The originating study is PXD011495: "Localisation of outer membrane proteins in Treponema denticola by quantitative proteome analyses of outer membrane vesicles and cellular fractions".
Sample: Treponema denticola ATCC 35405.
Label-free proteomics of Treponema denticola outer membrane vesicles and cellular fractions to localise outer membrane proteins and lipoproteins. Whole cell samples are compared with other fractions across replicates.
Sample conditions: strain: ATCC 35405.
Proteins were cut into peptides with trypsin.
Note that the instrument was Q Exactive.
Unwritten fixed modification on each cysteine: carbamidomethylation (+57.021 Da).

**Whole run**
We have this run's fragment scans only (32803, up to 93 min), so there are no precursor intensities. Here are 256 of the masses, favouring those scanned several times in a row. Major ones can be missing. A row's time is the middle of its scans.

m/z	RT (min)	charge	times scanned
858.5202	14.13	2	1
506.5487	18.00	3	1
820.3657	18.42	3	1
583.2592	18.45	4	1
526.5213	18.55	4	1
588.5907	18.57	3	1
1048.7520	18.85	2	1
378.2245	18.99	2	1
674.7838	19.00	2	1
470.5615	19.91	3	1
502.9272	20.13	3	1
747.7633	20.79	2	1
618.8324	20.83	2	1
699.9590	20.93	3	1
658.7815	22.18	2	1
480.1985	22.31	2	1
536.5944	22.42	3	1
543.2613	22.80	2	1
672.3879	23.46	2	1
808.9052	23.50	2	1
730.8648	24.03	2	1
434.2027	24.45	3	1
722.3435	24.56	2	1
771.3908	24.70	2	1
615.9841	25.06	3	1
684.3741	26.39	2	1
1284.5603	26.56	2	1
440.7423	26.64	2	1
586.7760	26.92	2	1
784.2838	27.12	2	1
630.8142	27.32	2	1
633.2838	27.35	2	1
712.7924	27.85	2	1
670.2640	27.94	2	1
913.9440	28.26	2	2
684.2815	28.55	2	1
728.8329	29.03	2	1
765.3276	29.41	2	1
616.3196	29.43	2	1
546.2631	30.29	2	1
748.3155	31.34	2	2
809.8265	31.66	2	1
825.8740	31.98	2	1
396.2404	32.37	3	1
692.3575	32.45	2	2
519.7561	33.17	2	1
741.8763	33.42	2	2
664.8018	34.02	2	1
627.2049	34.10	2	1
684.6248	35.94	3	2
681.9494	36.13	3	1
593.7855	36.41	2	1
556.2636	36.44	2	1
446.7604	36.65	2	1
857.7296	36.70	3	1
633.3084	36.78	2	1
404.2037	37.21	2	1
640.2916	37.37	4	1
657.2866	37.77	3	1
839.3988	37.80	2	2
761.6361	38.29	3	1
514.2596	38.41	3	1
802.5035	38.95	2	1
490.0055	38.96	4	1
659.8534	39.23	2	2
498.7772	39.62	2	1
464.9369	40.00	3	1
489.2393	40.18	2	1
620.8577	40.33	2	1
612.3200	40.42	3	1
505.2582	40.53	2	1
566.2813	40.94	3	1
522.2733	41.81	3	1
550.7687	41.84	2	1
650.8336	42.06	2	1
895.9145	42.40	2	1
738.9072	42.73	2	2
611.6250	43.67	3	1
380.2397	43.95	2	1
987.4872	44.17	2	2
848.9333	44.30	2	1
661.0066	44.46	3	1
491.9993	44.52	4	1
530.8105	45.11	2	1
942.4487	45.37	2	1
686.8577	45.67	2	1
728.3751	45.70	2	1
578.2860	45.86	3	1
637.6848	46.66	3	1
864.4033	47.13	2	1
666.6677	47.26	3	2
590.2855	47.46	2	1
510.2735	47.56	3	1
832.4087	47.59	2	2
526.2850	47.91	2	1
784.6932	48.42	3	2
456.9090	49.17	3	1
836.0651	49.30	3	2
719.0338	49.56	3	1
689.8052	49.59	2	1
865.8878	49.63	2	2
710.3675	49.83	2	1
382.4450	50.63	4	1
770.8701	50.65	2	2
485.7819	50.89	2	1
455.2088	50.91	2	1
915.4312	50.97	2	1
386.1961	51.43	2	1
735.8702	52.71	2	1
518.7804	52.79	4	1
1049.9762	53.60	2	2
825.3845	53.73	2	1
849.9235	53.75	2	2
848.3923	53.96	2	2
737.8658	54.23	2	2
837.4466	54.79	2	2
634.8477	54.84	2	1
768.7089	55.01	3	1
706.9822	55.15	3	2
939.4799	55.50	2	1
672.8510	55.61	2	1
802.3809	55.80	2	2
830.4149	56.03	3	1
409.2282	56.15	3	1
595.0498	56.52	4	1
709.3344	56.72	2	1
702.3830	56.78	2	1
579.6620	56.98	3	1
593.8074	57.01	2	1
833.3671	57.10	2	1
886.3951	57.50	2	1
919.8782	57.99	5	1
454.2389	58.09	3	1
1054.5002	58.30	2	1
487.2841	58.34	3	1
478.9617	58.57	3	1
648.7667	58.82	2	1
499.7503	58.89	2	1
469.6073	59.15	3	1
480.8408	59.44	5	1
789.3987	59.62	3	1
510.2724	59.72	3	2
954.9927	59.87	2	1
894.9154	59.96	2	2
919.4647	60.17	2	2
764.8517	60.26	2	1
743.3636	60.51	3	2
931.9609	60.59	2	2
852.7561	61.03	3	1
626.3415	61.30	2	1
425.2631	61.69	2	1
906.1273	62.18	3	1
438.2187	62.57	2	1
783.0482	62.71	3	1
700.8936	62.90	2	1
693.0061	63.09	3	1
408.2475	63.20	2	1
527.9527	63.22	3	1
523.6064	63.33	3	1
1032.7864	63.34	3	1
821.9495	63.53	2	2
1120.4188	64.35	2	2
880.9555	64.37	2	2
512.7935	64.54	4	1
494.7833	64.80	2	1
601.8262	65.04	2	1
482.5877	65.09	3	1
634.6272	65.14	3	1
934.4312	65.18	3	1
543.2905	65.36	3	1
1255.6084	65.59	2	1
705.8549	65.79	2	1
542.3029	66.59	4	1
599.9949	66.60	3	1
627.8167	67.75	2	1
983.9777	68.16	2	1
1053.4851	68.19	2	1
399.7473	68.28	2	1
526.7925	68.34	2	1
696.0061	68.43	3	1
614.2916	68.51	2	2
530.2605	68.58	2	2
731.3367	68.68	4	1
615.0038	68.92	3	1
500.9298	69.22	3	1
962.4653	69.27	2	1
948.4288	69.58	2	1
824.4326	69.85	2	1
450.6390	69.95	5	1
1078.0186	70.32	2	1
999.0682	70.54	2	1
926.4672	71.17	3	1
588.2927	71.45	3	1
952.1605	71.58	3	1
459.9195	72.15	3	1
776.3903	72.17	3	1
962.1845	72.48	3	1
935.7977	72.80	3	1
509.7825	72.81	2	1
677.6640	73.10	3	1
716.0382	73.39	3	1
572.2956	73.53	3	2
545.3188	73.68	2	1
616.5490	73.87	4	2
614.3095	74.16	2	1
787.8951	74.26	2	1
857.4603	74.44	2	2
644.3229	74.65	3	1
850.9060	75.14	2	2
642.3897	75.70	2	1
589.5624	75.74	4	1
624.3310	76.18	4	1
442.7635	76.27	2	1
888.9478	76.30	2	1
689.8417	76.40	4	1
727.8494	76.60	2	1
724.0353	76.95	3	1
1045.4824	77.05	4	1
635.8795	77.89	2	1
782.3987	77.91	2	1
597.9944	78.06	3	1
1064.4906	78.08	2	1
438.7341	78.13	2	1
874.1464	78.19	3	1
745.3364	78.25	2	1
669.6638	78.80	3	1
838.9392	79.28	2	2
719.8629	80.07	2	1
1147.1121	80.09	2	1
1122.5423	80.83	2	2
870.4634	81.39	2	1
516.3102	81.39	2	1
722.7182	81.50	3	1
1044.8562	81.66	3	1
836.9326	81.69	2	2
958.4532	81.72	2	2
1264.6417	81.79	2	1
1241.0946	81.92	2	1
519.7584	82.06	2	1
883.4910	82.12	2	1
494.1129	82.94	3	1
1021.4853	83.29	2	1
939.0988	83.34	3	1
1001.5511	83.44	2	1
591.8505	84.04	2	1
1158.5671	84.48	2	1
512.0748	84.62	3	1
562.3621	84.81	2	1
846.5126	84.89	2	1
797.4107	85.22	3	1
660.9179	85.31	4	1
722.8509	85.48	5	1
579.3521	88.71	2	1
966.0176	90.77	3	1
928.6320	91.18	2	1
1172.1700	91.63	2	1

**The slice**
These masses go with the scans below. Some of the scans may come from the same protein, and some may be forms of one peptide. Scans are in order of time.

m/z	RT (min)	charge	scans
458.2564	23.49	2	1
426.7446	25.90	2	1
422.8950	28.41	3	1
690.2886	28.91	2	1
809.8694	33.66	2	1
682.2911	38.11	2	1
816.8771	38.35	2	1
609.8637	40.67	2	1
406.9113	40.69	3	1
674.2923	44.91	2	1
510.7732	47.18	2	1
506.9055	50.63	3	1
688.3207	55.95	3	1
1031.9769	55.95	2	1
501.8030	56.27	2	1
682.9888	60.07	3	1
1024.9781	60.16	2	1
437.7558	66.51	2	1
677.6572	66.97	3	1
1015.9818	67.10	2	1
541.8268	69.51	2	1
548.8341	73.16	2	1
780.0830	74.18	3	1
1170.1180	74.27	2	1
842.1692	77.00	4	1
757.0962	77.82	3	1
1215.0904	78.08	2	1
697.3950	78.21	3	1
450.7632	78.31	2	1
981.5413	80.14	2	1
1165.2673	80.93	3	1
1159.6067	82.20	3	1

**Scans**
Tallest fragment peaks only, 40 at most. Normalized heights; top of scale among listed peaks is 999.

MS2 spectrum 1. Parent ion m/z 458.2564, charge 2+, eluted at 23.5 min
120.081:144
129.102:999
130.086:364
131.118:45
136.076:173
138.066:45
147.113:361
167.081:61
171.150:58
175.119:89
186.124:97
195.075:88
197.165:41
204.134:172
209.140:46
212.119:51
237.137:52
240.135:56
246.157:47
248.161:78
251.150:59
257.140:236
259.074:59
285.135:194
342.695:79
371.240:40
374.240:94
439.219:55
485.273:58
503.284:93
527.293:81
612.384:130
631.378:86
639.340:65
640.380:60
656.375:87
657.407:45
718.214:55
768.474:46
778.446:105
Top candidate: HFKEGLGK
Assignment confidence: near certain, 99%
Protein: 8-amino-7-oxononanoate synthase (TDE_2194, Q73KM3)
Annotated peaks: 147.113 = y1 +K, 204.134 = y2 +G, 374.240 = y4 +GL, 503.284 = y5 +E, 631.378 = y6 +K, 778.446 = y7 +F, 285.135 = b2 +HF, 129.102 = y1-H2O, 130.086 = y1-NH3, 186.124 = y2-H2O, 485.273 = y5-H2O, 257.140 = a2, 120.081 = imm F

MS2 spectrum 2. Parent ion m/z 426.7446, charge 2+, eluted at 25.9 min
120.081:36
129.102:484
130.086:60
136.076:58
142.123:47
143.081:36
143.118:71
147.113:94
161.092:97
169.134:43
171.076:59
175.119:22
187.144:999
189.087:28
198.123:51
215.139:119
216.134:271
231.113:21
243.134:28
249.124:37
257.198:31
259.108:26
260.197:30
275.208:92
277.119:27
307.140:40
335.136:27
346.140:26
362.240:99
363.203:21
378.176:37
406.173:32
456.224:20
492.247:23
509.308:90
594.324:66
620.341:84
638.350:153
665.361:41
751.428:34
Top candidate: TLEFSKK
Assignment confidence: near certain, 99%
Protein: 8-amino-7-oxononanoate synthase (TDE_2194, Q73KM3)
Annotated peaks: 147.113 = y1 +K, 275.208 = y2 +K, 362.240 = y3 +S, 509.308 = y4 +F, 638.350 = y5 +E, 751.428 = y6 +L, 215.139 = b2 +TL, 129.102 = y1-H2O, 130.086 = y1-NH3, 257.198 = y2-H2O, 620.341 = y5-H2O, 187.144 = a2, 198.123 = int. SK-H2O, 216.134 = int. SK, 243.134 = int. LE, 249.124 = int. EF-CO, 259.108 = int. EF-H2O, 277.119 = int. EF, 363.203 = int. FSK, 492.247 = int. EFSK, 120.081 = imm F

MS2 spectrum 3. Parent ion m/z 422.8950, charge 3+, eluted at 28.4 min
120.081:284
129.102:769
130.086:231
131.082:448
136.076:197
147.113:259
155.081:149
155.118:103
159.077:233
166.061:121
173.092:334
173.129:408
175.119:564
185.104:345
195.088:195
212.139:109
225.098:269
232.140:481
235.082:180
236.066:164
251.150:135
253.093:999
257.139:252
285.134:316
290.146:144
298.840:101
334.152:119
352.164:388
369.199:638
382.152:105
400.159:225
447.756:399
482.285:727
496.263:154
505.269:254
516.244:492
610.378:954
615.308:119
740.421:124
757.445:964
Top candidate: GTVDHFKLHGR
Assignment confidence: near certain, 99%
Protein: 8-amino-7-oxononanoate synthase (TDE_2194, Q73KM3)
Annotated peaks: 175.119 = y1 +R, 232.140 = y2 +G, 369.199 = y3 +H, 185.104 = y3^2+, 482.285 = y4 +L, 610.378 = y5 +K, 757.445 = y6 +F, 447.756 = y7^2+ +H, 505.269 = y8^2+ +D, 159.077 = b2 +GT, 740.421 = y6-NH3, 496.263 = y8-H2O^2+, 131.082 = a2, 195.088 = int. HG, 225.098 = int. DH-CO, 251.150 = int. LH, 253.093 = int. DH, 257.139 = int. HF-CO, 285.134 = int. HF, 352.164 = int. VDH, 400.159 = int. DHF, 120.081 = imm F

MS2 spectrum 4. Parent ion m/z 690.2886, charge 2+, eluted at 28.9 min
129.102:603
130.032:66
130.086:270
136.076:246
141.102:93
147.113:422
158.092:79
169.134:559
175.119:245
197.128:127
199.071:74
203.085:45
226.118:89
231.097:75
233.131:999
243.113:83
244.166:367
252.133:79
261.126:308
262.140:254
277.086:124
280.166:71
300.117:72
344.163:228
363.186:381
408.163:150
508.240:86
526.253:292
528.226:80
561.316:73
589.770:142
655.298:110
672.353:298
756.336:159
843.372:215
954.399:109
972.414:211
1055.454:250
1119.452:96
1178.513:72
Top candidate: M(+15.99)LM(+15.99)ESTEYTDK
Assignment confidence: near certain, 99%
Protein: 8-amino-7-oxononanoate synthase (TDE_2194, Q73KM3)
Annotated peaks: 147.113 = y1 +K, 262.140 = y2 +D, 363.186 = y3 +T, 526.253 = y4 +Y, 655.298 = y5 +E, 756.336 = y6 +T, 843.372 = y7 +S, 972.414 = y8 +E, 1119.452 = y9 +M(+15.99), 261.126 = b2 +M(+15.99)L, 408.163 = b3 +M(+15.99), 129.102 = y1-H2O, 130.086 = y1-NH3, 508.240 = y4-H2O, 954.399 = y8-H2O, 1055.454 = y9-CH4SO, 197.128 = b2-CH4SO, 243.113 = b2-H2O, 344.163 = b3-CH4SO, 233.131 = a2, 231.097 = int. TE, 277.086 = int. M(+15.99)E, 136.076 = imm Y

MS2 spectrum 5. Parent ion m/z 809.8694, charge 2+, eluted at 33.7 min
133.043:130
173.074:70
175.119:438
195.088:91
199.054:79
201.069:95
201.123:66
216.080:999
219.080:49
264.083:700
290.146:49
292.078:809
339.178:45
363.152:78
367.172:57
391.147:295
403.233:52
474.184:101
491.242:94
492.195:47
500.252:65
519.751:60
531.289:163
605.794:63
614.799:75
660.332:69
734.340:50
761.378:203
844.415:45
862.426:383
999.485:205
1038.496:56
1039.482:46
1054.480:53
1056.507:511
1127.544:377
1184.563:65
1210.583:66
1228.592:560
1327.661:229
Top candidate: CMVTAGHTTEQLDR
Assignment confidence: near certain, 99%
Protein: 8-amino-7-oxononanoate synthase (TDE_2194, Q73KM3)
Annotated peaks: 175.119 = y1 +R, 290.146 = y2 +D, 403.233 = y3 +L, 531.289 = y4 +Q, 660.332 = y5 +E, 761.378 = y6 +T, 862.426 = y7 +T, 999.485 = y8 +H, 500.252 = y8^2+, 1056.507 = y9 +G, 1127.544 = y10 +A, 1228.592 = y11 +T, 614.799 = y11^2+, 1327.661 = y12 +V, 292.078 = b2 +CM, 391.147 = b3 +V, 492.195 = b4 +T, 844.415 = y7-H2O, 491.242 = y8-H2O^2+, 1038.496 = y9-H2O, 1039.482 = y9-NH3, 519.751 = y9-H2O^2+, 1210.583 = y11-H2O, 605.794 = y11-H2O^2+, 474.184 = b4-H2O, 133.043 = a1, 264.083 = a2, 363.152 = a3, 195.088 = int. GH, 201.123 = int. VT, 367.172 = int. TAGH

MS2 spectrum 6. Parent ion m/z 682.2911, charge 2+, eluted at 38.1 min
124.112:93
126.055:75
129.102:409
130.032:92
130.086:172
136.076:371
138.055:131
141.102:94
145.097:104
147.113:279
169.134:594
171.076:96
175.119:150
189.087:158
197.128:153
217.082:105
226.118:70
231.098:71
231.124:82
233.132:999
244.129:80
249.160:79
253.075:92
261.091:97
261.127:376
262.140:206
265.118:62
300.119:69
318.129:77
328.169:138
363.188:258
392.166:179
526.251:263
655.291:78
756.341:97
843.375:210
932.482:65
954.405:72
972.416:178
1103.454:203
Relative to scan 4, this peptide measures about 15.99 Da lighter. The peaks in common include that scan's y1, y2, y3, y4, y5, y6, y7 and y8. Shifted by that mass: scan 4's b3 to 392.166, y9 to 1103.454.
Top candidate: M(+15.99)LMESTEYTDK
Assignment confidence: near certain, 99%
Protein: 8-amino-7-oxononanoate synthase (TDE_2194, Q73KM3)
Annotated peaks: 147.113 = y1 +K, 262.140 = y2 +D, 363.188 = y3 +T, 526.251 = y4 +Y, 655.291 = y5 +E, 756.341 = y6 +T, 843.375 = y7 +S, 972.416 = y8 +E, 1103.454 = y9 +M, 261.127 = b2 +M(+15.99)L, 392.166 = b3 +M, 129.102 = y1-H2O, 130.086 = y1-NH3, 244.129 = y2-H2O, 954.405 = y8-H2O, 197.128 = b2-CH4SO, 328.169 = b3-CH4SO, 233.132 = a2, 171.076 = int. ST-H2O, 189.087 = int. ST, 217.082 = int. ES, 231.098 = int. TE, 261.091 = int. ME, 265.118 = int. YT, 300.119 = int. EST-H2O, 318.129 = int. EST, 136.076 = imm Y

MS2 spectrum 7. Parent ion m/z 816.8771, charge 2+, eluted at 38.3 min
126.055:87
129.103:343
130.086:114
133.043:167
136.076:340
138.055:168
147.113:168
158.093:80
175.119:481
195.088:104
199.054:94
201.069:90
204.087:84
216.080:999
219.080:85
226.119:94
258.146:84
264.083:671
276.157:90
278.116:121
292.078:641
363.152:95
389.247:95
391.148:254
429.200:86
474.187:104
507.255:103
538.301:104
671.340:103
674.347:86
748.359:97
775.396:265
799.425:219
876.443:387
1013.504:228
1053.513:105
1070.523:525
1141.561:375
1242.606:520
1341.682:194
Compared with scan 5, the neutral mass is about 14.02 Da heavier. The peaks in common include scan 5's b2, b3 and y1. Moved by the same mass, divided by the ion's charge: that scan's y5 to 674.347, y6 to 775.396, y7 to 876.443, y8 to 1013.504, y8^2+ to 507.255.
Top candidate: CMVTAGHTTE(+14.02)QLDR
Assignment confidence: likely, 75%
Other contenders: CMVTAGHTTEQLD(+14.02)R - long shot, 10%
Protein: 8-amino-7-oxononanoate synthase (TDE_2194, Q73KM3)
Annotated peaks for the leading candidate: 175.119 = y1 +R, 674.347 = y5, 775.396 = y6 +T, 876.443 = y7 +T, 1013.504 = y8 +H, 507.255 = y8^2+, 1070.523 = y9 +G, 1141.561 = y10 +A, 1242.606 = y11 +T, 1341.682 = y12 +V, 671.340 = y12^2+, 292.078 = b2 +CM, 391.148 = b3 +V, 158.093 = y1-NH3, 474.187 = b4-H2O, 133.043 = a1, 264.083 = a2, 363.152 = a3, 195.088 = int. GH

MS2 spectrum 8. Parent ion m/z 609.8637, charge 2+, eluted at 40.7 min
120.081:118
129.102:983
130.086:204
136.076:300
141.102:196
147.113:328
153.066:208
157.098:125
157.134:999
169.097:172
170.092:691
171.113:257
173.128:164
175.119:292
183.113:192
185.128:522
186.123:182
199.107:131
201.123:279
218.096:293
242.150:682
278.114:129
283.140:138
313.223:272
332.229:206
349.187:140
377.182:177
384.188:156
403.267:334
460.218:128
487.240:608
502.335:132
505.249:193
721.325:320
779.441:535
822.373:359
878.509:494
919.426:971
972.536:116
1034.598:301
Top candidate: AIGVVGGYVAGKK
Assignment confidence: near certain, 99%
Protein: 8-amino-7-oxononanoate synthase (TDE_2194, Q73KM3)
Annotated peaks: 147.113 = y1 +K, 332.229 = y3 +GK, 403.267 = y4 +A, 502.335 = y5 +V, 779.441 = y8 +GGY, 878.509 = y9 +V, 1034.598 = y11 +GV, 185.128 = b2 +AI, 242.150 = b3 +G, 129.102 = y1-H2O, 130.086 = y1-NH3, 157.134 = a2, 278.114 = int. GGY, 377.182 = int. VGGY, 136.076 = imm Y

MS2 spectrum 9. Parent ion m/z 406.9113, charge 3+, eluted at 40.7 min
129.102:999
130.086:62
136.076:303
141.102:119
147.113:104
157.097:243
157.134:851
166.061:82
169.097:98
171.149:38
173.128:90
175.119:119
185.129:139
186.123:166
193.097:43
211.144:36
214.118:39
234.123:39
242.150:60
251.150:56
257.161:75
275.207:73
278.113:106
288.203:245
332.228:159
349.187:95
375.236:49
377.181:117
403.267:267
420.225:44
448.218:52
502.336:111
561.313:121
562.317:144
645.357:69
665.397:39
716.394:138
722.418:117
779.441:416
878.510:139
Same neutral mass as scan 8, at another charge and at about the same time. The peaks in common include scan 8's b2, b3, y1, y3, y4, y5, y8 and y9.
Top candidate: AIGVVGGYVAGKK
Assignment confidence: near certain, 99%
Protein: 8-amino-7-oxononanoate synthase (TDE_2194, Q73KM3)
Annotated peaks: 147.113 = y1 +K, 275.207 = y2 +K, 332.228 = y3 +G, 403.267 = y4 +A, 502.336 = y5 +V, 665.397 = y6 +Y, 722.418 = y7 +G, 779.441 = y8 +G, 878.510 = y9 +V, 185.129 = b2 +AI, 242.150 = b3 +G, 129.102 = y1-H2O, 130.086 = y1-NH3, 157.134 = a2, 157.097 = int. GV, 186.123 = int. GK, 214.118 = int. VGG, 257.161 = int. AGK, 278.113 = int. GGY, 377.181 = int. VGGY, 136.076 = imm Y

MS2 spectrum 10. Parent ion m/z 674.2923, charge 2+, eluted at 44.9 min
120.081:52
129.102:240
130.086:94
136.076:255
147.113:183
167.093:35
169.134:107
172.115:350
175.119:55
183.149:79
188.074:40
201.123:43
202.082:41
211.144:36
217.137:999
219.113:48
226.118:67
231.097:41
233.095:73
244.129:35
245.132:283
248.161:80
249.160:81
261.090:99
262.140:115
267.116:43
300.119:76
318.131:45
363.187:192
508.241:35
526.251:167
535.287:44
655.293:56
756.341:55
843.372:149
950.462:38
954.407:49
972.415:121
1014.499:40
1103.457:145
Compared with scan 6, this peptide measures about 16.00 Da lighter. Shared peaks include scan 6's y2, y3, y4, y5, y6, y7, y8 and y9. Moved by the same mass: scan 6's b2 to 245.132.
Top candidate: MLMESTEYTDK
Assignment confidence: near certain, 99%
Protein: 8-amino-7-oxononanoate synthase (TDE_2194, Q73KM3)
Annotated peaks: 147.113 = y1 +K, 262.140 = y2 +D, 363.187 = y3 +T, 526.251 = y4 +Y, 655.293 = y5 +E, 756.341 = y6 +T, 843.372 = y7 +S, 972.415 = y8 +E, 1103.457 = y9 +M, 245.132 = b2 +ML, 129.102 = y1-H2O, 130.086 = y1-NH3, 244.129 = y2-H2O, 508.241 = y4-H2O, 954.407 = y8-H2O, 217.137 = a2, 231.097 = int. TE, 233.095 = int. ME-CO, 261.090 = int. ME, 300.119 = int. EST-H2O, 318.131 = int. EST, 136.076 = imm Y

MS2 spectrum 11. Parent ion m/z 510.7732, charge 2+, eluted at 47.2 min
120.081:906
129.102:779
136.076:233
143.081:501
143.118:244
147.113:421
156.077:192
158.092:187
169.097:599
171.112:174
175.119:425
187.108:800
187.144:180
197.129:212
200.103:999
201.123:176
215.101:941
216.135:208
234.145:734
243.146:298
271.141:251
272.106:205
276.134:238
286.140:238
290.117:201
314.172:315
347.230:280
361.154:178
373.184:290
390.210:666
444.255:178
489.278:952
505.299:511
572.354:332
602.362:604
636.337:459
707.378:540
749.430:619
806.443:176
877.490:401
Top candidate: VDVAMGTLSK
Assignment confidence: near certain, 99%
Protein: 8-amino-7-oxononanoate synthase (TDE_2194, Q73KM3)
Annotated peaks: 147.113 = y1 +K, 234.145 = y2 +S, 347.230 = y3 +L, 505.299 = y5 +GT, 636.337 = y6 +M, 707.378 = y7 +A, 806.443 = y8 +V, 215.101 = b2 +VD, 314.172 = b3 +V, 129.102 = y1-H2O, 216.135 = y2-H2O, 187.108 = a2, 272.106 = int. MGT-H2O, 286.140 = int. DVA, 290.117 = int. MGT, 361.154 = int. AMGT
Apparently also in the isolation window: AAGAFIVGTGR, charge 2, m/z 510.29; its peaks: 143.081 = b2, 175.119 = y1, 200.103 = b3, 271.141 = b4, 390.210 = y4, 489.278 = y5, 602.362 = y6, 749.430 = y7, 877.490 = y9

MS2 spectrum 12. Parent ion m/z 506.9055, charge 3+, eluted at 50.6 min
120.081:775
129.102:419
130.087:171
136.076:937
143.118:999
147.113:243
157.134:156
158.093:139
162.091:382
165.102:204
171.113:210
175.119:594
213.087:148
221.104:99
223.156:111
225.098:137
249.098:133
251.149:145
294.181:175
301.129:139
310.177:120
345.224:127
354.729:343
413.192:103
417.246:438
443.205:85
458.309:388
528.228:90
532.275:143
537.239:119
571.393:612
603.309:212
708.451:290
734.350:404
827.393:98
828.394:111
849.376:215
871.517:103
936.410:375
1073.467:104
Top candidate: AVFQHSDMADLER
Assignment confidence: near certain, 99%
Protein: 8-amino-7-oxononanoate synthase (TDE_2194, Q73KM3)
Annotated peaks: 175.119 = y1 +R, 417.246 = y3 +LE, 532.275 = y4 +D, 603.309 = y5 +A, 734.350 = y6 +M, 849.376 = y7 +D, 936.410 = y8 +S, 1073.467 = y9 +H, 537.239 = y9^2+, 171.113 = b2 +AV, 158.093 = y1-NH3, 528.228 = y9-H2O^2+, 143.118 = a2, 225.098 = int. HS, 413.192 = int. FQH, 120.081 = imm F

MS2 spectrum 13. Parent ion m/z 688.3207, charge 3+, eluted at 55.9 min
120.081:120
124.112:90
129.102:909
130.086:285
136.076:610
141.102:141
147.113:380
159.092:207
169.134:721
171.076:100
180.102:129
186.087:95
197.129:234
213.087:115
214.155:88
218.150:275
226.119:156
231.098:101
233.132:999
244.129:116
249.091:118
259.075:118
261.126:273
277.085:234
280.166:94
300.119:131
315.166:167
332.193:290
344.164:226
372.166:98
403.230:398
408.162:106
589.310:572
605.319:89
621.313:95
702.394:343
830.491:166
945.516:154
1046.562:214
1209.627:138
Relative to scan 4, the neutral mass is about 683.38 Da heavier. The peaks in common include scan 4's b2, b3 and y1. Moved by the same mass: that scan's y2 to 945.516 (y8 here), y3 to 1046.562 (y9 here), y4 to 1209.627 (y10 here).
Top candidate: M(+15.99)LM(+15.99)ESTEYTDKLWANAK
Assignment confidence: near certain, 99%
Protein: 8-amino-7-oxononanoate synthase (TDE_2194, Q73KM3)
Annotated peaks: 147.113 = y1 +K, 218.150 = y2 +A, 332.193 = y3 +N, 403.230 = y4 +A, 589.310 = y5 +W, 702.394 = y6 +L, 830.491 = y7 +K, 945.516 = y8 +D, 1046.562 = y9 +T, 1209.627 = y10 +Y, 605.319 = y10^2+, 261.126 = b2 +M(+15.99)L, 408.162 = b3 +M(+15.99), 129.102 = y1-H2O, 130.086 = y1-NH3, 315.166 = y3-NH3, 197.129 = b2-CH4SO, 344.164 = b3-CH4SO, 233.132 = a2, 186.087 = int. AN, 213.087 = int. TE-H2O, 231.098 = int. TE, 244.129 = int. DK, 249.091 = int. M(+15.99)E-CO, 259.075 = int. M(+15.99)E-H2O, 277.085 = int. M(+15.99)E, 372.166 = int. WAN, 136.076 = imm Y, 159.092 = imm W

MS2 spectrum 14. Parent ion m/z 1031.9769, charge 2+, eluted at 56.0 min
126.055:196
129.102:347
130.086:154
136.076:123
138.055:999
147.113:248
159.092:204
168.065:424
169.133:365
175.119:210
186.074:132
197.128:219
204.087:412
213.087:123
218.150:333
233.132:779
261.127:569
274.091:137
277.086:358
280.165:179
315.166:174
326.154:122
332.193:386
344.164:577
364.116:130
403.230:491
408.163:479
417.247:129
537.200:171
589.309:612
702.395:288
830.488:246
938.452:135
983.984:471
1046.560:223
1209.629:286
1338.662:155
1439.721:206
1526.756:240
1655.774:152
Same neutral mass as scan 13, in a different charge state and at about the same time. Shared peaks include scan 13's y2, y3, y4, y5, y6, y7, y9 and y10.
Top candidate: M(+15.99)LM(+15.99)ESTEYTDKLWANAK
Assignment confidence: near certain, 99%
Protein: 8-amino-7-oxononanoate synthase (TDE_2194, Q73KM3)
Annotated peaks: 147.113 = y1 +K, 218.150 = y2 +A, 332.193 = y3 +N, 403.230 = y4 +A, 589.309 = y5 +W, 702.395 = y6 +L, 830.488 = y7 +K, 1046.560 = y9 +TD, 1209.629 = y10 +Y, 1338.662 = y11 +E, 1439.721 = y12 +T, 1526.756 = y13 +S, 1655.774 = y14 +E, 261.127 = b2 +M(+15.99)L, 408.163 = b3 +M(+15.99), 537.200 = b4 +E, 129.102 = y1-H2O, 130.086 = y1-NH3, 315.166 = y3-NH3, 197.128 = b2-CH4SO, 344.164 = b3-CH4SO, 233.132 = a2, 277.086 = int. M(+15.99)E, 364.116 = int. M(+15.99)ES, 136.076 = imm Y, 159.092 = imm W

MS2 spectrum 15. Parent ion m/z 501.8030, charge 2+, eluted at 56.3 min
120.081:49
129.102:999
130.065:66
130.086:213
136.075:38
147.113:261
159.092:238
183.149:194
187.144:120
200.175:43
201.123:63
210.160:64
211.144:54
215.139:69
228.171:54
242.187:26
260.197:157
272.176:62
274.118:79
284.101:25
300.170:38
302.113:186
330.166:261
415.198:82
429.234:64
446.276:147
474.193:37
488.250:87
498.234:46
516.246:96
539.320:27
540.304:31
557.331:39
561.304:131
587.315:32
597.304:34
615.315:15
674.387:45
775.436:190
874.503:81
Top candidate: KVTIDWLK
Assignment confidence: near certain, 99%
Protein: 8-amino-7-oxononanoate synthase (TDE_2194, Q73KM3)
Annotated peaks: 147.113 = y1 +K, 260.197 = y2 +L, 446.276 = y3 +W, 561.304 = y4 +D, 674.387 = y5 +I, 775.436 = y6 +T, 874.503 = y7 +V, 228.171 = b2 +KV, 557.331 = b5 +TID, 129.102 = y1-H2O, 130.086 = y1-NH3, 242.187 = y2-H2O, 210.160 = b2-H2O, 211.144 = b2-NH3, 539.320 = b5-H2O, 540.304 = b5-NH3, 200.175 = a2, 187.144 = int. TI-CO, 201.123 = int. VT, 215.139 = int. TI, 272.176 = int. WL-CO, 274.118 = int. DW-CO, 300.170 = int. WL, 302.113 = int. DW, 330.166 = int. TID, 415.198 = int. IDW, 429.234 = int. VTID, 516.246 = int. TIDW, 159.092 = imm W

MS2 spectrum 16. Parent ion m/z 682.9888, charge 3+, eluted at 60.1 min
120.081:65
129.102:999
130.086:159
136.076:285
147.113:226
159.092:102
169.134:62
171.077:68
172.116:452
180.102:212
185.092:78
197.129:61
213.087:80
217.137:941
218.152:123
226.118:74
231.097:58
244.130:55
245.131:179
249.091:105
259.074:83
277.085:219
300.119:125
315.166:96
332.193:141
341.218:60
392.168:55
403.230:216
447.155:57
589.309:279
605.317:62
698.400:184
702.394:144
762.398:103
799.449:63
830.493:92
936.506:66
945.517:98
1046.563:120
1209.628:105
Compared with scan 14, the neutral mass is about 15.99 Da lighter. The peaks in common include that scan's y2, y3, y4, y5, y6, y7, y9 and y10. Shifted by that mass: that scan's b2 to 245.131, b3 to 392.168.
Top candidate: MLM(+15.99)ESTEYTDKLWANAK
Assignment confidence: near certain, 98%
Protein: 8-amino-7-oxononanoate synthase (TDE_2194, Q73KM3)
Annotated peaks: 147.113 = y1 +K, 218.152 = y2 +A, 332.193 = y3 +N, 403.230 = y4 +A, 589.309 = y5 +W, 702.394 = y6 +L, 830.493 = y7 +K, 945.517 = y8 +D, 1046.563 = y9 +T, 1209.628 = y10 +Y, 605.317 = y10^2+, 245.131 = b2 +ML, 392.168 = b3 +M(+15.99), 129.102 = y1-H2O, 130.086 = y1-NH3, 315.166 = y3-NH3, 217.137 = a2, 213.087 = int. TE-H2O, 231.097 = int. TE, 244.130 = int. DK, 249.091 = int. M(+15.99)E-CO, 259.074 = int. M(+15.99)E-H2O, 277.085 = int. M(+15.99)E, 136.076 = imm Y, 159.092 = imm W

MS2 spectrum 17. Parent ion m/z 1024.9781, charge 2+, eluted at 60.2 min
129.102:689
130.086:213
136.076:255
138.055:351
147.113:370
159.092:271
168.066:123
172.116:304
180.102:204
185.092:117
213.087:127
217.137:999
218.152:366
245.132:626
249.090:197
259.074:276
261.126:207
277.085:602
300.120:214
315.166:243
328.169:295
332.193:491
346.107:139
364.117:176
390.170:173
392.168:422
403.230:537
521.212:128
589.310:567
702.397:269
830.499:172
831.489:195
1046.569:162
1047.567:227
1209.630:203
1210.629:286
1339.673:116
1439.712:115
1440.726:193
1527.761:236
Top candidate: MLM(+15.99)ESTEYTDKLWANAK with an M+2 precursor
Assignment confidence: likely, 80%
Other contenders: M(+15.99)LMESTEYTDKLWANAK with an M+2 precursor - long shot, 20%
Protein: 8-amino-7-oxononanoate synthase (TDE_2194, Q73KM3)
Annotated peaks for the leading candidate: 147.113 = y1 +K, 218.152 = y2 +A, 332.193 = y3 +N, 403.230 = y4 +A, 589.310 = y5 +W, 702.397 = y6 +L, 830.499 = y7 +K, 1046.569 = y9 +TD, 1209.630 = y10 +Y, 1439.712 = y12 +TE, 245.132 = b2 +ML, 392.168 = b3 +M(+15.99), 521.212 = b4 +E, 129.102 = y1-H2O, 130.086 = y1-NH3, 315.166 = y3-NH3, 328.169 = b3-CH4SO, 217.137 = a2, 249.090 = int. M(+15.99)E-CO, 259.074 = int. M(+15.99)E-H2O, 261.126 = int. LM(+15.99), 277.085 = int. M(+15.99)E, 346.107 = int. M(+15.99)ES-H2O, 364.117 = int. M(+15.99)ES, 390.170 = int. LM(+15.99)E, 136.076 = imm Y, 159.092 = imm W, 1047.567 = y9 isotope, 1210.629 = y10 isotope, 1440.726 = y12 isotope

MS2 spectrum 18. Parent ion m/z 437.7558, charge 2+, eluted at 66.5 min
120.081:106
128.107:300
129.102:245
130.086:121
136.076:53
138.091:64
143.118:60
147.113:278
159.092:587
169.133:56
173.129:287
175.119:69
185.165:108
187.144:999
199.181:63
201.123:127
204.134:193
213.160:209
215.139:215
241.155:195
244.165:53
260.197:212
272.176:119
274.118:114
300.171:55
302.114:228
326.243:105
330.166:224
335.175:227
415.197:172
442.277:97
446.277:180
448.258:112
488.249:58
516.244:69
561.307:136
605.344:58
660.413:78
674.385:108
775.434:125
Compared with scan 15, the neutral mass is about 128.09 Da lighter. Recurring here: that scan's y1, y2, y3, y4, y5 and y6.
Top candidate: VTIDWLK
Assignment confidence: near certain, 99%
Protein: 8-amino-7-oxononanoate synthase (TDE_2194, Q73KM3)
Annotated peaks: 147.113 = y1 +K, 260.197 = y2 +L, 446.277 = y3 +W, 561.307 = y4 +D, 674.385 = y5 +I, 775.434 = y6 +T, 201.123 = b2 +VT, 129.102 = y1-H2O, 130.086 = y1-NH3, 173.129 = a2, 330.166 = int. TID, 415.197 = int. IDW, 516.244 = int. TIDW, 159.092 = imm W

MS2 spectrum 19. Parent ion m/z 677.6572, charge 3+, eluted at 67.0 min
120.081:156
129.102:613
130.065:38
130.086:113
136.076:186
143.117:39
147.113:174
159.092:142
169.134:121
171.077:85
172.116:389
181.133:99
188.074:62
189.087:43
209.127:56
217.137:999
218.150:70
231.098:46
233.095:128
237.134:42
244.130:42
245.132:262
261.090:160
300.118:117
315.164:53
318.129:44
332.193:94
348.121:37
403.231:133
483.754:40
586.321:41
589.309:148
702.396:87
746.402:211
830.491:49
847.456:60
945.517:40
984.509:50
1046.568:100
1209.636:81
Against scan 16, the neutral mass is about 15.99 Da lighter. The peaks in common include scan 16's y3, y4, y5, y6, y7, y8, y9 and y10.
Top candidate: MLMESTEYTDKLWANAK
Assignment confidence: near certain, 99%
Protein: 8-amino-7-oxononanoate synthase (TDE_2194, Q73KM3)
Annotated peaks: 147.113 = y1 +K, 218.150 = y2 +A, 332.193 = y3 +N, 403.231 = y4 +A, 589.309 = y5 +W, 702.396 = y6 +L, 830.491 = y7 +K, 945.517 = y8 +D, 1046.568 = y9 +T, 1209.636 = y10 +Y, 245.132 = b2 +ML, 129.102 = y1-H2O, 130.086 = y1-NH3, 315.164 = y3-NH3, 217.137 = a2, 171.077 = int. ST-H2O, 189.087 = int. ST, 231.098 = int. TE, 233.095 = int. ME-CO, 244.130 = int. DK, 261.090 = int. ME, 300.118 = int. EST-H2O, 318.129 = int. EST, 348.121 = int. MES, 136.076 = imm Y, 159.092 = imm W

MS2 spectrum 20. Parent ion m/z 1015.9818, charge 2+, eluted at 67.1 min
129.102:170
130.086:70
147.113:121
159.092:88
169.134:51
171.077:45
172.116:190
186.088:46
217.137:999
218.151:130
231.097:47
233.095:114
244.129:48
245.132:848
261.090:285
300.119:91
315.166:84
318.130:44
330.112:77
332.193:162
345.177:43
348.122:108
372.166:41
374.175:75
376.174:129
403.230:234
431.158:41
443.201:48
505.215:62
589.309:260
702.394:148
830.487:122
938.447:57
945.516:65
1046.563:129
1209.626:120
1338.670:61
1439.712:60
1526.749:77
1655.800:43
Same neutral mass as scan 19, at another charge and at about the same time. The peaks in common include that scan's y3, y4, y5, y6, y7, y8, y9 and y10.
Top candidate: MLMESTEYTDKLWANAK
Assignment confidence: near certain, 99%
Protein: 8-amino-7-oxononanoate synthase (TDE_2194, Q73KM3)
Annotated peaks: 147.113 = y1 +K, 218.151 = y2 +A, 332.193 = y3 +N, 403.230 = y4 +A, 589.309 = y5 +W, 702.394 = y6 +L, 830.487 = y7 +K, 945.516 = y8 +D, 1046.563 = y9 +T, 1209.626 = y10 +Y, 1338.670 = y11 +E, 1439.712 = y12 +T, 1526.749 = y13 +S, 1655.800 = y14 +E, 245.132 = b2 +ML, 376.174 = b3 +M, 505.215 = b4 +E, 129.102 = y1-H2O, 130.086 = y1-NH3, 315.166 = y3-NH3, 217.137 = a2, 186.088 = int. AN, 231.097 = int. TE, 233.095 = int. ME-CO, 244.129 = int. DK, 261.090 = int. ME, 300.119 = int. EST-H2O, 318.130 = int. EST, 330.112 = int. MES-H2O, 345.177 = int. TDK, 348.122 = int. MES, 372.166 = int. WAN, 374.175 = int. LME, 443.201 = int. WANA, 159.092 = imm W

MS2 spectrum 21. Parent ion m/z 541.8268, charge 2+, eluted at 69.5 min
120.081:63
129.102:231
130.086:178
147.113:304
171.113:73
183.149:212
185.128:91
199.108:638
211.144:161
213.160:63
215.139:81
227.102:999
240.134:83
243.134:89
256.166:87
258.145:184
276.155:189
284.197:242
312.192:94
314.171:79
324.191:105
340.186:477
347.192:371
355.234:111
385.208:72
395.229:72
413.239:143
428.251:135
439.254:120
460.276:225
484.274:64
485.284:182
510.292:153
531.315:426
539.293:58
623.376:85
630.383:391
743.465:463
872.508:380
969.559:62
Top candidate: LPEIVALAEK
Assignment confidence: near certain, 99%
Protein: 8-amino-7-oxononanoate synthase (TDE_2194, Q73KM3)
Annotated peaks: 147.113 = y1 +K, 276.155 = y2 +E, 347.192 = y3 +A, 460.276 = y4 +L, 531.315 = y5 +A, 630.383 = y6 +V, 743.465 = y7 +I, 872.508 = y8 +E, 969.559 = y9 +P, 485.284 = y9^2+, 211.144 = b2 +LP, 340.186 = b3 +E, 623.376 = b6 +IVA, 129.102 = y1-H2O, 130.086 = y1-NH3, 258.145 = y2-H2O, 183.149 = a2, 312.192 = a3, 171.113 = int. VA, 185.128 = int. AL, 199.108 = int. PE-CO, 213.160 = int. IV, 215.139 = int. EI-CO, 227.102 = int. PE, 243.134 = int. EI, 256.166 = int. ALA, 284.197 = int. IVA, 314.171 = int. LAE, 355.234 = int. VALA, 385.208 = int. ALAE, 413.239 = int. EIVA, 439.254 = int. PEIV, 510.292 = int. PEIVA

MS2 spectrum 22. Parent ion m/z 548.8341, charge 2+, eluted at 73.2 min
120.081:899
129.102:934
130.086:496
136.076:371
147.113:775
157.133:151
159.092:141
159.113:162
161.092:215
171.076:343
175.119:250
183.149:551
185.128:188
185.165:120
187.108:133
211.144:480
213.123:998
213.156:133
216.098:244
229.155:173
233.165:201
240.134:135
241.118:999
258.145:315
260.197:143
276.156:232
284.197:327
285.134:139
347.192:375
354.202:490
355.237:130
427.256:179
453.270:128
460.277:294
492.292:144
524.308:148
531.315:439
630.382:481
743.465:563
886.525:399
Relative to scan 21, the neutral mass is about 14.01 Da heavier. Recurring here: scan 21's b2, y1, y2, y3, y4, y5, y6 and y7. Moved by the same mass, divided by the ion's charge: that scan's b3 to 354.202, y8 to 886.525, y9^2+ to 492.292.
Top candidate: LPE(+14.02)IVALAEK
Assignment confidence: very likely, 90%
Protein: 8-amino-7-oxononanoate synthase (TDE_2194, Q73KM3)
Annotated peaks: 147.113 = y1 +K, 276.156 = y2 +E, 347.192 = y3 +A, 460.277 = y4 +L, 531.315 = y5 +A, 630.382 = y6 +V, 743.465 = y7 +I, 886.525 = y8 +E(+14.02), 492.292 = y9^2+ +P, 211.144 = b2 +LP, 354.202 = b3 +E(+14.02), 129.102 = y1-H2O, 130.086 = y1-NH3, 258.145 = y2-H2O, 183.149 = a2, 157.133 = int. AL-CO, 185.128 = int. AL, 213.123 = int. PE(+14.02)-CO, 241.118 = int. PE(+14.02), 284.197 = int. IVA, 427.256 = int. E(+14.02)IVA, 453.270 = int. PE(+14.02)IV, 524.308 = int. PE(+14.02)IVA

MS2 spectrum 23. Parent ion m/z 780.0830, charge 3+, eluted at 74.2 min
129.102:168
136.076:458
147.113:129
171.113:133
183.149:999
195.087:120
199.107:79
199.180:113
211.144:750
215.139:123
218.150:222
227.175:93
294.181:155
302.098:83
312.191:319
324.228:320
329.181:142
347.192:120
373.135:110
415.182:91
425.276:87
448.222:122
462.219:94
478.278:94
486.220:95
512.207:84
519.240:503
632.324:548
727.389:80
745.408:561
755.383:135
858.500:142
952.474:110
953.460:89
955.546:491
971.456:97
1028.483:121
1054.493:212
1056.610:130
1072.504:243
Top candidate: LGYNIGHSETPITPIIIGDEAK
Assignment confidence: near certain, 99%
Protein: 8-amino-7-oxononanoate synthase (TDE_2194, Q73KM3)
Annotated peaks: 147.113 = y1 +K, 218.150 = y2 +A, 347.192 = y3 +E, 462.219 = y4 +D, 519.240 = y5 +G, 632.324 = y6 +I, 745.408 = y7 +I, 858.500 = y8 +I, 955.546 = y9 +P, 478.278 = y9^2+, 171.113 = b2 +LG, 448.222 = b4 +YN, 755.383 = b7 +IGH, 971.456 = b9 +SE, 1072.504 = b10 +T, 129.102 = y1-H2O, 329.181 = y3-H2O, 1054.493 = b10-H2O, 727.389 = a7, 183.149 = int. PI-CO, 195.087 = int. GH, 199.107 = int. TP, 199.180 = int. II-CO, 211.144 = int. PI, 215.139 = int. IT, 227.175 = int. II, 294.181 = int. TPI-H2O, 302.098 = int. GDE, 312.191 = int. TPI, 324.228 = int. PII, 373.135 = int. GDEA, 415.182 = int. SETP, 425.276 = int. ITPI, 136.076 = imm Y

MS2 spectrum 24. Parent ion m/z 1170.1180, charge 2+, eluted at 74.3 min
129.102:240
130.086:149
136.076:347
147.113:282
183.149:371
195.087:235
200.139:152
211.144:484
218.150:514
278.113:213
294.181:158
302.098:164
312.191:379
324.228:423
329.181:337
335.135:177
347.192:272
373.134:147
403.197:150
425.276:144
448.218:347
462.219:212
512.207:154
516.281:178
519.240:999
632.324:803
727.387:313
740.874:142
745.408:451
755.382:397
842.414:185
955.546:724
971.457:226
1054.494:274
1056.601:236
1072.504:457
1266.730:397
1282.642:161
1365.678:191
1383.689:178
Top candidate: LGYNIGHSETPITPIIIGDEAK with an M+1 precursor
Assignment confidence: near certain, 99%
Protein: 8-amino-7-oxononanoate synthase (TDE_2194, Q73KM3)
Annotated peaks: 147.113 = y1 +K, 218.150 = y2 +A, 347.192 = y3 +E, 462.219 = y4 +D, 519.240 = y5 +G, 632.324 = y6 +I, 745.408 = y7 +I, 955.546 = y9 +PI, 1056.601 = y10 +T, 1266.730 = y12 +PI, 448.218 = b4, 755.382 = b7 +IGH, 842.414 = b8 +S, 971.457 = b9 +E, 1072.504 = b10 +T, 1282.642 = b12 +PI, 1383.689 = b13 +T, 740.874 = b14^2+ +P, 129.102 = y1-H2O, 130.086 = y1-NH3, 200.139 = y2-H2O, 329.181 = y3-H2O, 1054.494 = b10-H2O, 1365.678 = b13-H2O, 727.387 = a7, 183.149 = int. PI-CO, 195.087 = int. GH, 211.144 = int. PI, 278.113 = int. YN, 294.181 = int. TPI-H2O, 302.098 = int. GDE, 312.191 = int. TPI, 324.228 = int. PII, 335.135 = int. GYN, 373.134 = int. GDEA, 425.276 = int. ITPI, 136.076 = imm Y

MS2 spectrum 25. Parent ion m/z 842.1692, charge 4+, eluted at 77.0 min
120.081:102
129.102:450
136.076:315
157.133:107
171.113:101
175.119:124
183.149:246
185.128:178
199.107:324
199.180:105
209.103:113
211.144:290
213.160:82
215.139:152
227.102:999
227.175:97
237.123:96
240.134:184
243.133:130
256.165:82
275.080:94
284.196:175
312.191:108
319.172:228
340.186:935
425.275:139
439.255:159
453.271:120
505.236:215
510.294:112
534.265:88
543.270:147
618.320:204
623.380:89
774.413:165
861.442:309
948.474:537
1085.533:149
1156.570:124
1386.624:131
Top candidate: LPEIVALAEKYNCLTYVDDAHSSGVLGESGR with an M+2 precursor
Assignment confidence: very likely, 85%
Protein: 8-amino-7-oxononanoate synthase (TDE_2194, Q73KM3)
Annotated peaks: 175.119 = y1 +R, 319.172 = y3 +SG, 505.236 = y5 +GE, 618.320 = y6 +L, 774.413 = y8 +GV, 861.442 = y9 +S, 948.474 = y10 +S, 1085.533 = y11 +H, 543.270 = y11^2+, 1156.570 = y12 +A, 1386.624 = y14 +DD, 211.144 = b2 +LP, 340.186 = b3 +E, 453.271 = b4 +I, 623.380 = b6 +VA, 534.265 = y11-H2O^2+, 183.149 = a2, 312.191 = a3, 425.275 = a4, 157.133 = int. AL-CO, 171.113 = int. VA, 185.128 = int. AL, 199.107 = int. PE-CO, 209.103 = int. AH, 213.160 = int. IV, 215.139 = int. LT, 227.102 = int. PE, 243.133 = int. EI, 256.165 = int. ALA, 275.080 = int. NC, 284.196 = int. IVA, 439.255 = int. PEIV, 510.294 = int. PEIVA, 136.076 = imm Y

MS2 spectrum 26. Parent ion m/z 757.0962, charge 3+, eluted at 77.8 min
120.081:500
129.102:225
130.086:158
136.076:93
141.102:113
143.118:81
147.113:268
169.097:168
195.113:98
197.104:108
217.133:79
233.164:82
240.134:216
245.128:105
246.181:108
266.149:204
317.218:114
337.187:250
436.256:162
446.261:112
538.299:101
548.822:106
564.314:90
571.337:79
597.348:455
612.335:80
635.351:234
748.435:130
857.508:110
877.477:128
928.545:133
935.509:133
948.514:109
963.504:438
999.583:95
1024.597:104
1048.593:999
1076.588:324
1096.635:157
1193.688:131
Top candidate: GRPFLFSTGLPPAAVGAAIEAVK
Assignment confidence: near certain, 99%
Protein: 8-amino-7-oxononanoate synthase (TDE_2194, Q73KM3)
Annotated peaks: 147.113 = y1 +K, 246.181 = y2 +V, 317.218 = y3 +A, 446.261 = y4 +E, 857.508 = y9, 928.545 = y10 +A, 999.583 = y11 +A, 1096.635 = y12 +P, 548.822 = y12^2+, 1193.688 = y13 +P, 597.348 = y13^2+, 571.337 = b5, 963.504 = b9, 1076.588 = b10 +L, 129.102 = y1-H2O, 130.086 = y1-NH3, 197.104 = b2-NH3, 935.509 = a9, 1048.593 = a10, 141.102 = int. PA-CO, 169.097 = int. PA, 195.113 = int. PP, 217.133 = int. PF-CO, 240.134 = int. PAA, 245.128 = int. PF, 266.149 = int. PPA, 337.187 = int. PPAA, 436.256 = int. PPAAV, 120.081 = imm F

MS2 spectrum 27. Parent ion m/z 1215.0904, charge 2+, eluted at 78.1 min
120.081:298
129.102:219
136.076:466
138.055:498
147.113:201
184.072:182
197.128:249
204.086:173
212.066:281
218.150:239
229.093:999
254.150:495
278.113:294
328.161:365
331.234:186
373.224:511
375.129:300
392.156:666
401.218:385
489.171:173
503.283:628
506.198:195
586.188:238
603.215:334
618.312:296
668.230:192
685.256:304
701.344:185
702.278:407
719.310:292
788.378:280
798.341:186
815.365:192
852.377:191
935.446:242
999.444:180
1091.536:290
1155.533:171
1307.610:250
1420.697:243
Top candidate: NNYNNVLIITDGVFSM(+15.99)DGDIAK
Assignment confidence: near certain, 99%
Protein: 8-amino-7-oxononanoate synthase (TDE_2194, Q73KM3)
Annotated peaks: 147.113 = y1 +K, 218.150 = y2 +A, 331.234 = y3 +I, 503.283 = y5 +GD, 618.312 = y6 +D, 852.377 = y8 +SM(+15.99), 999.444 = y9 +F, 1155.533 = y11 +GV, 229.093 = b2 +NN, 392.156 = b3 +Y, 506.198 = b4 +N, 719.310 = b6 +NV, 129.102 = y1-H2O, 701.344 = y7-CH4SO, 788.378 = y8-CH4SO, 935.446 = y9-CH4SO, 1091.536 = y11-CH4SO, 1307.610 = y13-CH4SO, 1420.697 = y14-CH4SO, 212.066 = b2-NH3, 375.129 = b3-NH3, 489.171 = b4-NH3, 603.215 = b5-NH3, 702.278 = b6-NH3, 815.365 = b7-NH3, 278.113 = int. NY, 328.161 = int. NNV, 120.081 = imm F, 136.076 = imm Y

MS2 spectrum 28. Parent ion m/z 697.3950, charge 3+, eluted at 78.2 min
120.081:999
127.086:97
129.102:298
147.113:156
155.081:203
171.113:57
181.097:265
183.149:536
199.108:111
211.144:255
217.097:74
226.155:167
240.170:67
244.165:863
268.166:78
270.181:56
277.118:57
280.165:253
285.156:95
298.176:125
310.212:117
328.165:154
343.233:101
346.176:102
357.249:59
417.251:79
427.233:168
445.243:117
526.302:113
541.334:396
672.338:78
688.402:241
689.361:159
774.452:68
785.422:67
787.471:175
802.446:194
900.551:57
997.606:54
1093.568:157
Top candidate: KLFENGLFSGPIVFPTVPK
Assignment confidence: near certain, 99%
Protein: 8-amino-7-oxononanoate synthase (TDE_2194, Q73KM3)
Annotated peaks: 147.113 = y1 +K, 244.165 = y2 +P, 343.233 = y3 +V, 541.334 = y5 +PT, 688.402 = y6 +F, 787.471 = y7 +V, 900.551 = y8 +I, 997.606 = y9 +P, 689.361 = b6, 802.446 = b7 +L, 1093.568 = b10 +FSG, 129.102 = y1-H2O, 226.155 = y2-H2O, 672.338 = b6-NH3, 785.422 = b7-NH3, 774.452 = a7, 127.086 = int. GP-CO, 155.081 = int. GP, 171.113 = int. GL, 181.097 = int. PT-H2O, 183.149 = int. PI-CO, 199.108 = int. PT, 211.144 = int. PI, 268.166 = int. GPI, 277.118 = int. FE, 280.165 = int. PTV-H2O, 285.156 = int. NGL, 298.176 = int. PTV, 310.212 = int. PIV, 328.165 = int. FPT-H2O, 346.176 = int. FPT, 445.243 = int. VFPT, 120.081 = imm F

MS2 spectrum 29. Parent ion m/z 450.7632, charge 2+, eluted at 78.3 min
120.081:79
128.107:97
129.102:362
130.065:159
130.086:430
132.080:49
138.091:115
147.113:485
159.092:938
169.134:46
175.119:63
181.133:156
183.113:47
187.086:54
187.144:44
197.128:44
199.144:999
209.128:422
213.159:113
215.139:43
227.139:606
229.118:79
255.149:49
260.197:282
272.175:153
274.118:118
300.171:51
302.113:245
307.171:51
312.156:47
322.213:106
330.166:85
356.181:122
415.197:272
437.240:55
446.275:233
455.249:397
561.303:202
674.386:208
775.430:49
Against scan 18, this peptide measures about 26.01 Da heavier. Shared peaks include scan 18's y1, y2, y3, y4, y5 and y6. Moved by the same mass: scan 18's b2 to 227.139.
Top candidate: (+26.02)-VTIDWLK
Assignment confidence: very likely, 90%
Protein: 8-amino-7-oxononanoate synthase (TDE_2194, Q73KM3)
Annotated peaks: 147.113 = y1 +K, 260.197 = y2 +L, 446.275 = y3 +W, 561.303 = y4 +D, 674.386 = y5 +I, 775.430 = y6 +T, 227.139 = b2 +(+26.02)-VT, 455.249 = b4 +ID, 129.102 = y1-H2O, 130.086 = y1-NH3, 209.128 = b2-H2O, 322.213 = b3-H2O, 437.240 = b4-H2O, 199.144 = a2, 187.144 = int. TI-CO, 197.128 = int. TI-H2O, 215.139 = int. TI, 229.118 = int. ID, 272.175 = int. WL-CO, 274.118 = int. DW-CO, 300.171 = int. WL, 302.113 = int. DW, 312.156 = int. TID-H2O, 330.166 = int. TID, 415.197 = int. IDW, 159.092 = imm W

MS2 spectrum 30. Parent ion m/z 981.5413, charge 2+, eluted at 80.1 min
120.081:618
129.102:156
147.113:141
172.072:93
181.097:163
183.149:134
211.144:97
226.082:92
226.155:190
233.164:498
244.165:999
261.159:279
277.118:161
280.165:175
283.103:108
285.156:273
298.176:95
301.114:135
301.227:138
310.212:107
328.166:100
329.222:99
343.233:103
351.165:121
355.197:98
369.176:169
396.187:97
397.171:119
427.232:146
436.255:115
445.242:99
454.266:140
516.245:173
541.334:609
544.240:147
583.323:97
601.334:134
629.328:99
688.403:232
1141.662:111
Against scan 28, the neutral mass is about 128.10 Da lighter. The peaks in common include scan 28's y1, y2, y3, y5 and y6.
Top candidate: LFENGLFSGPIVFPTVPK
Assignment confidence: very likely, 90%
Protein: 8-amino-7-oxononanoate synthase (TDE_2194, Q73KM3)
Annotated peaks: 147.113 = y1 +K, 244.165 = y2 +P, 343.233 = y3 +V, 541.334 = y5 +PT, 688.403 = y6 +F, 1141.662 = y11, 261.159 = b2 +LF, 129.102 = y1-H2O, 226.155 = y2-H2O, 544.240 = b5-NH3, 233.164 = a2, 172.072 = int. NG, 183.149 = int. PI-CO, 211.144 = int. PI, 277.118 = int. FE, 280.165 = int. PTV-H2O, 283.103 = int. ENG-H2O, 285.156 = int. NGL, 298.176 = int. PTV, 301.114 = int. ENG, 310.212 = int. PIV, 355.197 = int. SGPI, 445.242 = int. VFPT, 120.081 = imm F

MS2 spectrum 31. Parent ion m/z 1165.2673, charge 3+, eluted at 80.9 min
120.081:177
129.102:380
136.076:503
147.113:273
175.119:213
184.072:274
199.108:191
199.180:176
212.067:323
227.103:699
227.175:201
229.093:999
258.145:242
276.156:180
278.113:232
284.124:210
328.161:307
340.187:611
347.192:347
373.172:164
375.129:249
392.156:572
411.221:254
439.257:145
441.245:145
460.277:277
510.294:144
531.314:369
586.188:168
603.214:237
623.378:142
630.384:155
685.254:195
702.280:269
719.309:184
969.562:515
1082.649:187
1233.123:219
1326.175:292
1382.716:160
Top candidate: NNYNNVLIITDGVFSM(+15.99)DGDIAKLPEIVALAEK with an M+1 precursor
Assignment confidence: very likely, 90%
Protein: 8-amino-7-oxononanoate synthase (TDE_2194, Q73KM3)
Annotated peaks: 147.113 = y1 +K, 276.156 = y2 +E, 347.192 = y3 +A, 460.277 = y4 +L, 531.314 = y5 +A, 630.384 = y6 +V, 969.562 = y9 +PEI, 1082.649 = y10 +L, 229.093 = b2 +NN, 392.156 = b3 +Y, 719.309 = b6 +NNV, 129.102 = y1-H2O, 258.145 = y2-H2O, 212.067 = b2-NH3, 375.129 = b3-NH3, 603.214 = b5-NH3, 702.280 = b6-NH3, 199.108 = int. PE-CO, 199.180 = int. LI-CO, 227.103 = int. PE, 227.175 = int. LI, 278.113 = int. NY, 328.161 = int. NNV, 340.187 = int. LPE, 373.172 = int. TDGV, 439.257 = int. PEIV, 441.245 = int. NNVL, 510.294 = int. PEIVA, 623.378 = int. PEIVAL, 120.081 = imm F, 136.076 = imm Y

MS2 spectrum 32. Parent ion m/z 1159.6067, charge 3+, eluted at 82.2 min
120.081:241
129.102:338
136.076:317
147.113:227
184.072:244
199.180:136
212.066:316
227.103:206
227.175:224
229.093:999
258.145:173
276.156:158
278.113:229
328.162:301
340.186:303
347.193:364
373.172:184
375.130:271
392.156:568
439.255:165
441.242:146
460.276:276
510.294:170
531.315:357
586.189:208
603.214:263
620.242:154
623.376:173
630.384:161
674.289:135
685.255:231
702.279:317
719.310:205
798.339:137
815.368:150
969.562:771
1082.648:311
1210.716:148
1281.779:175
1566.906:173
Against scan 21, this peptide measures about 2394.16 Da heavier. The peaks in common include scan 21's y1, y2, y3, y4, y5, y6 and y9.
Top candidate: NNYNNVLIITDGVFSMDGDIAKLPEIVALAEK
Assignment confidence: very likely, 90%
Protein: 8-amino-7-oxononanoate synthase (TDE_2194, Q73KM3)
Annotated peaks: 147.113 = y1 +K, 276.156 = y2 +E, 347.193 = y3 +A, 460.276 = y4 +L, 531.315 = y5 +A, 630.384 = y6 +V, 969.562 = y9 +PEI, 1082.648 = y10 +L, 1281.779 = y12 +AK, 1566.906 = y15 +GDI, 229.093 = b2 +NN, 392.156 = b3 +Y, 620.242 = b5 +NN, 719.310 = b6 +V, 129.102 = y1-H2O, 258.145 = y2-H2O, 212.066 = b2-NH3, 375.130 = b3-NH3, 603.214 = b5-NH3, 702.279 = b6-NH3, 815.368 = b7-NH3, 199.180 = int. LI-CO, 227.103 = int. PE, 227.175 = int. LI, 278.113 = int. NY, 328.162 = int. NNV, 340.186 = int. LPE, 373.172 = int. TDGV, 439.255 = int. PEIV, 441.242 = int. NNVL, 510.294 = int. PEIVA, 623.376 = int. PEIVAL, 120.081 = imm F, 136.076 = imm Y

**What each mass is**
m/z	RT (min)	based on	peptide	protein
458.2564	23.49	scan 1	HFKEGLGK	TDE_2194
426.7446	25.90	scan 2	TLEFSKK	TDE_2194
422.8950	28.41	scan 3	GTVDHFKLHGR	TDE_2194
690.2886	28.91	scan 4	M(+15.99)LM(+15.99)ESTEYTDK	TDE_2194
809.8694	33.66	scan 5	CMVTAGHTTEQLDR	TDE_2194
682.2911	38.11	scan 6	M(+15.99)LMESTEYTDK	TDE_2194
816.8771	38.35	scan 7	CMVTAGHTTE(+14.02)QLDR (site uncertain)	TDE_2194
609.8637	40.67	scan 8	AIGVVGGYVAGKK	TDE_2194
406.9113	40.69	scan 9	AIGVVGGYVAGKK	TDE_2194
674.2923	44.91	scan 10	MLMESTEYTDK	TDE_2194
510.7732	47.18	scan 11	VDVAMGTLSK	TDE_2194
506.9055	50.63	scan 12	AVFQHSDMADLER	TDE_2194
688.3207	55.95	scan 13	M(+15.99)LM(+15.99)ESTEYTDKLWANAK	TDE_2194
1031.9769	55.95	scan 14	M(+15.99)LM(+15.99)ESTEYTDKLWANAK	TDE_2194
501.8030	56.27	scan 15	KVTIDWLK	TDE_2194
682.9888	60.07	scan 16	MLM(+15.99)ESTEYTDKLWANAK	TDE_2194
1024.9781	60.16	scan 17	MLM(+15.99)ESTEYTDKLWANAK with an M+2 precursor (site uncertain)	TDE_2194
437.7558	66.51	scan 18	VTIDWLK	TDE_2194
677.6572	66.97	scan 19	MLMESTEYTDKLWANAK	TDE_2194
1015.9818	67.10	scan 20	MLMESTEYTDKLWANAK	TDE_2194
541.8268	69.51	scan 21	LPEIVALAEK	TDE_2194
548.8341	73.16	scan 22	LPE(+14.02)IVALAEK	TDE_2194
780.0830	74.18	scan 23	LGYNIGHSETPITPIIIGDEAK	TDE_2194
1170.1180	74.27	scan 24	LGYNIGHSETPITPIIIGDEAK with an M+1 precursor	TDE_2194
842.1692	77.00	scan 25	LPEIVALAEKYNCLTYVDDAHSSGVLGESGR with an M+2 precursor	TDE_2194
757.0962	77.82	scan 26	GRPFLFSTGLPPAAVGAAIEAVK	TDE_2194
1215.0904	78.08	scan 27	NNYNNVLIITDGVFSM(+15.99)DGDIAK	TDE_2194
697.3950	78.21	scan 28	KLFENGLFSGPIVFPTVPK	TDE_2194
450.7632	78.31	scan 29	(+26.02)-VTIDWLK	TDE_2194
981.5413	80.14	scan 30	LFENGLFSGPIVFPTVPK	TDE_2194
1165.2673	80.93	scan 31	NNYNNVLIITDGVFSM(+15.99)DGDIAKLPEIVALAEK with an M+1 precursor	TDE_2194
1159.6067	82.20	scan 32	NNYNNVLIITDGVFSMDGDIAKLPEIVALAEK	TDE_2194

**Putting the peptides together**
- Scans 1, 2, 3, 4, 5, 6, 7, 8, 9, 10, 11, 12, 13, 14, 15, 16, 17, 18, 19, 20, 21, 22, 23, 24, 25, 26, 27, 28, 29, 30, 31 and 32: 19 peptides of 8-amino-7-oxononanoate synthase (TDE_2194, Q73KM3). These scans cover residues 151-163, 170-263, 266-360 and 367-380 of its 395 residues.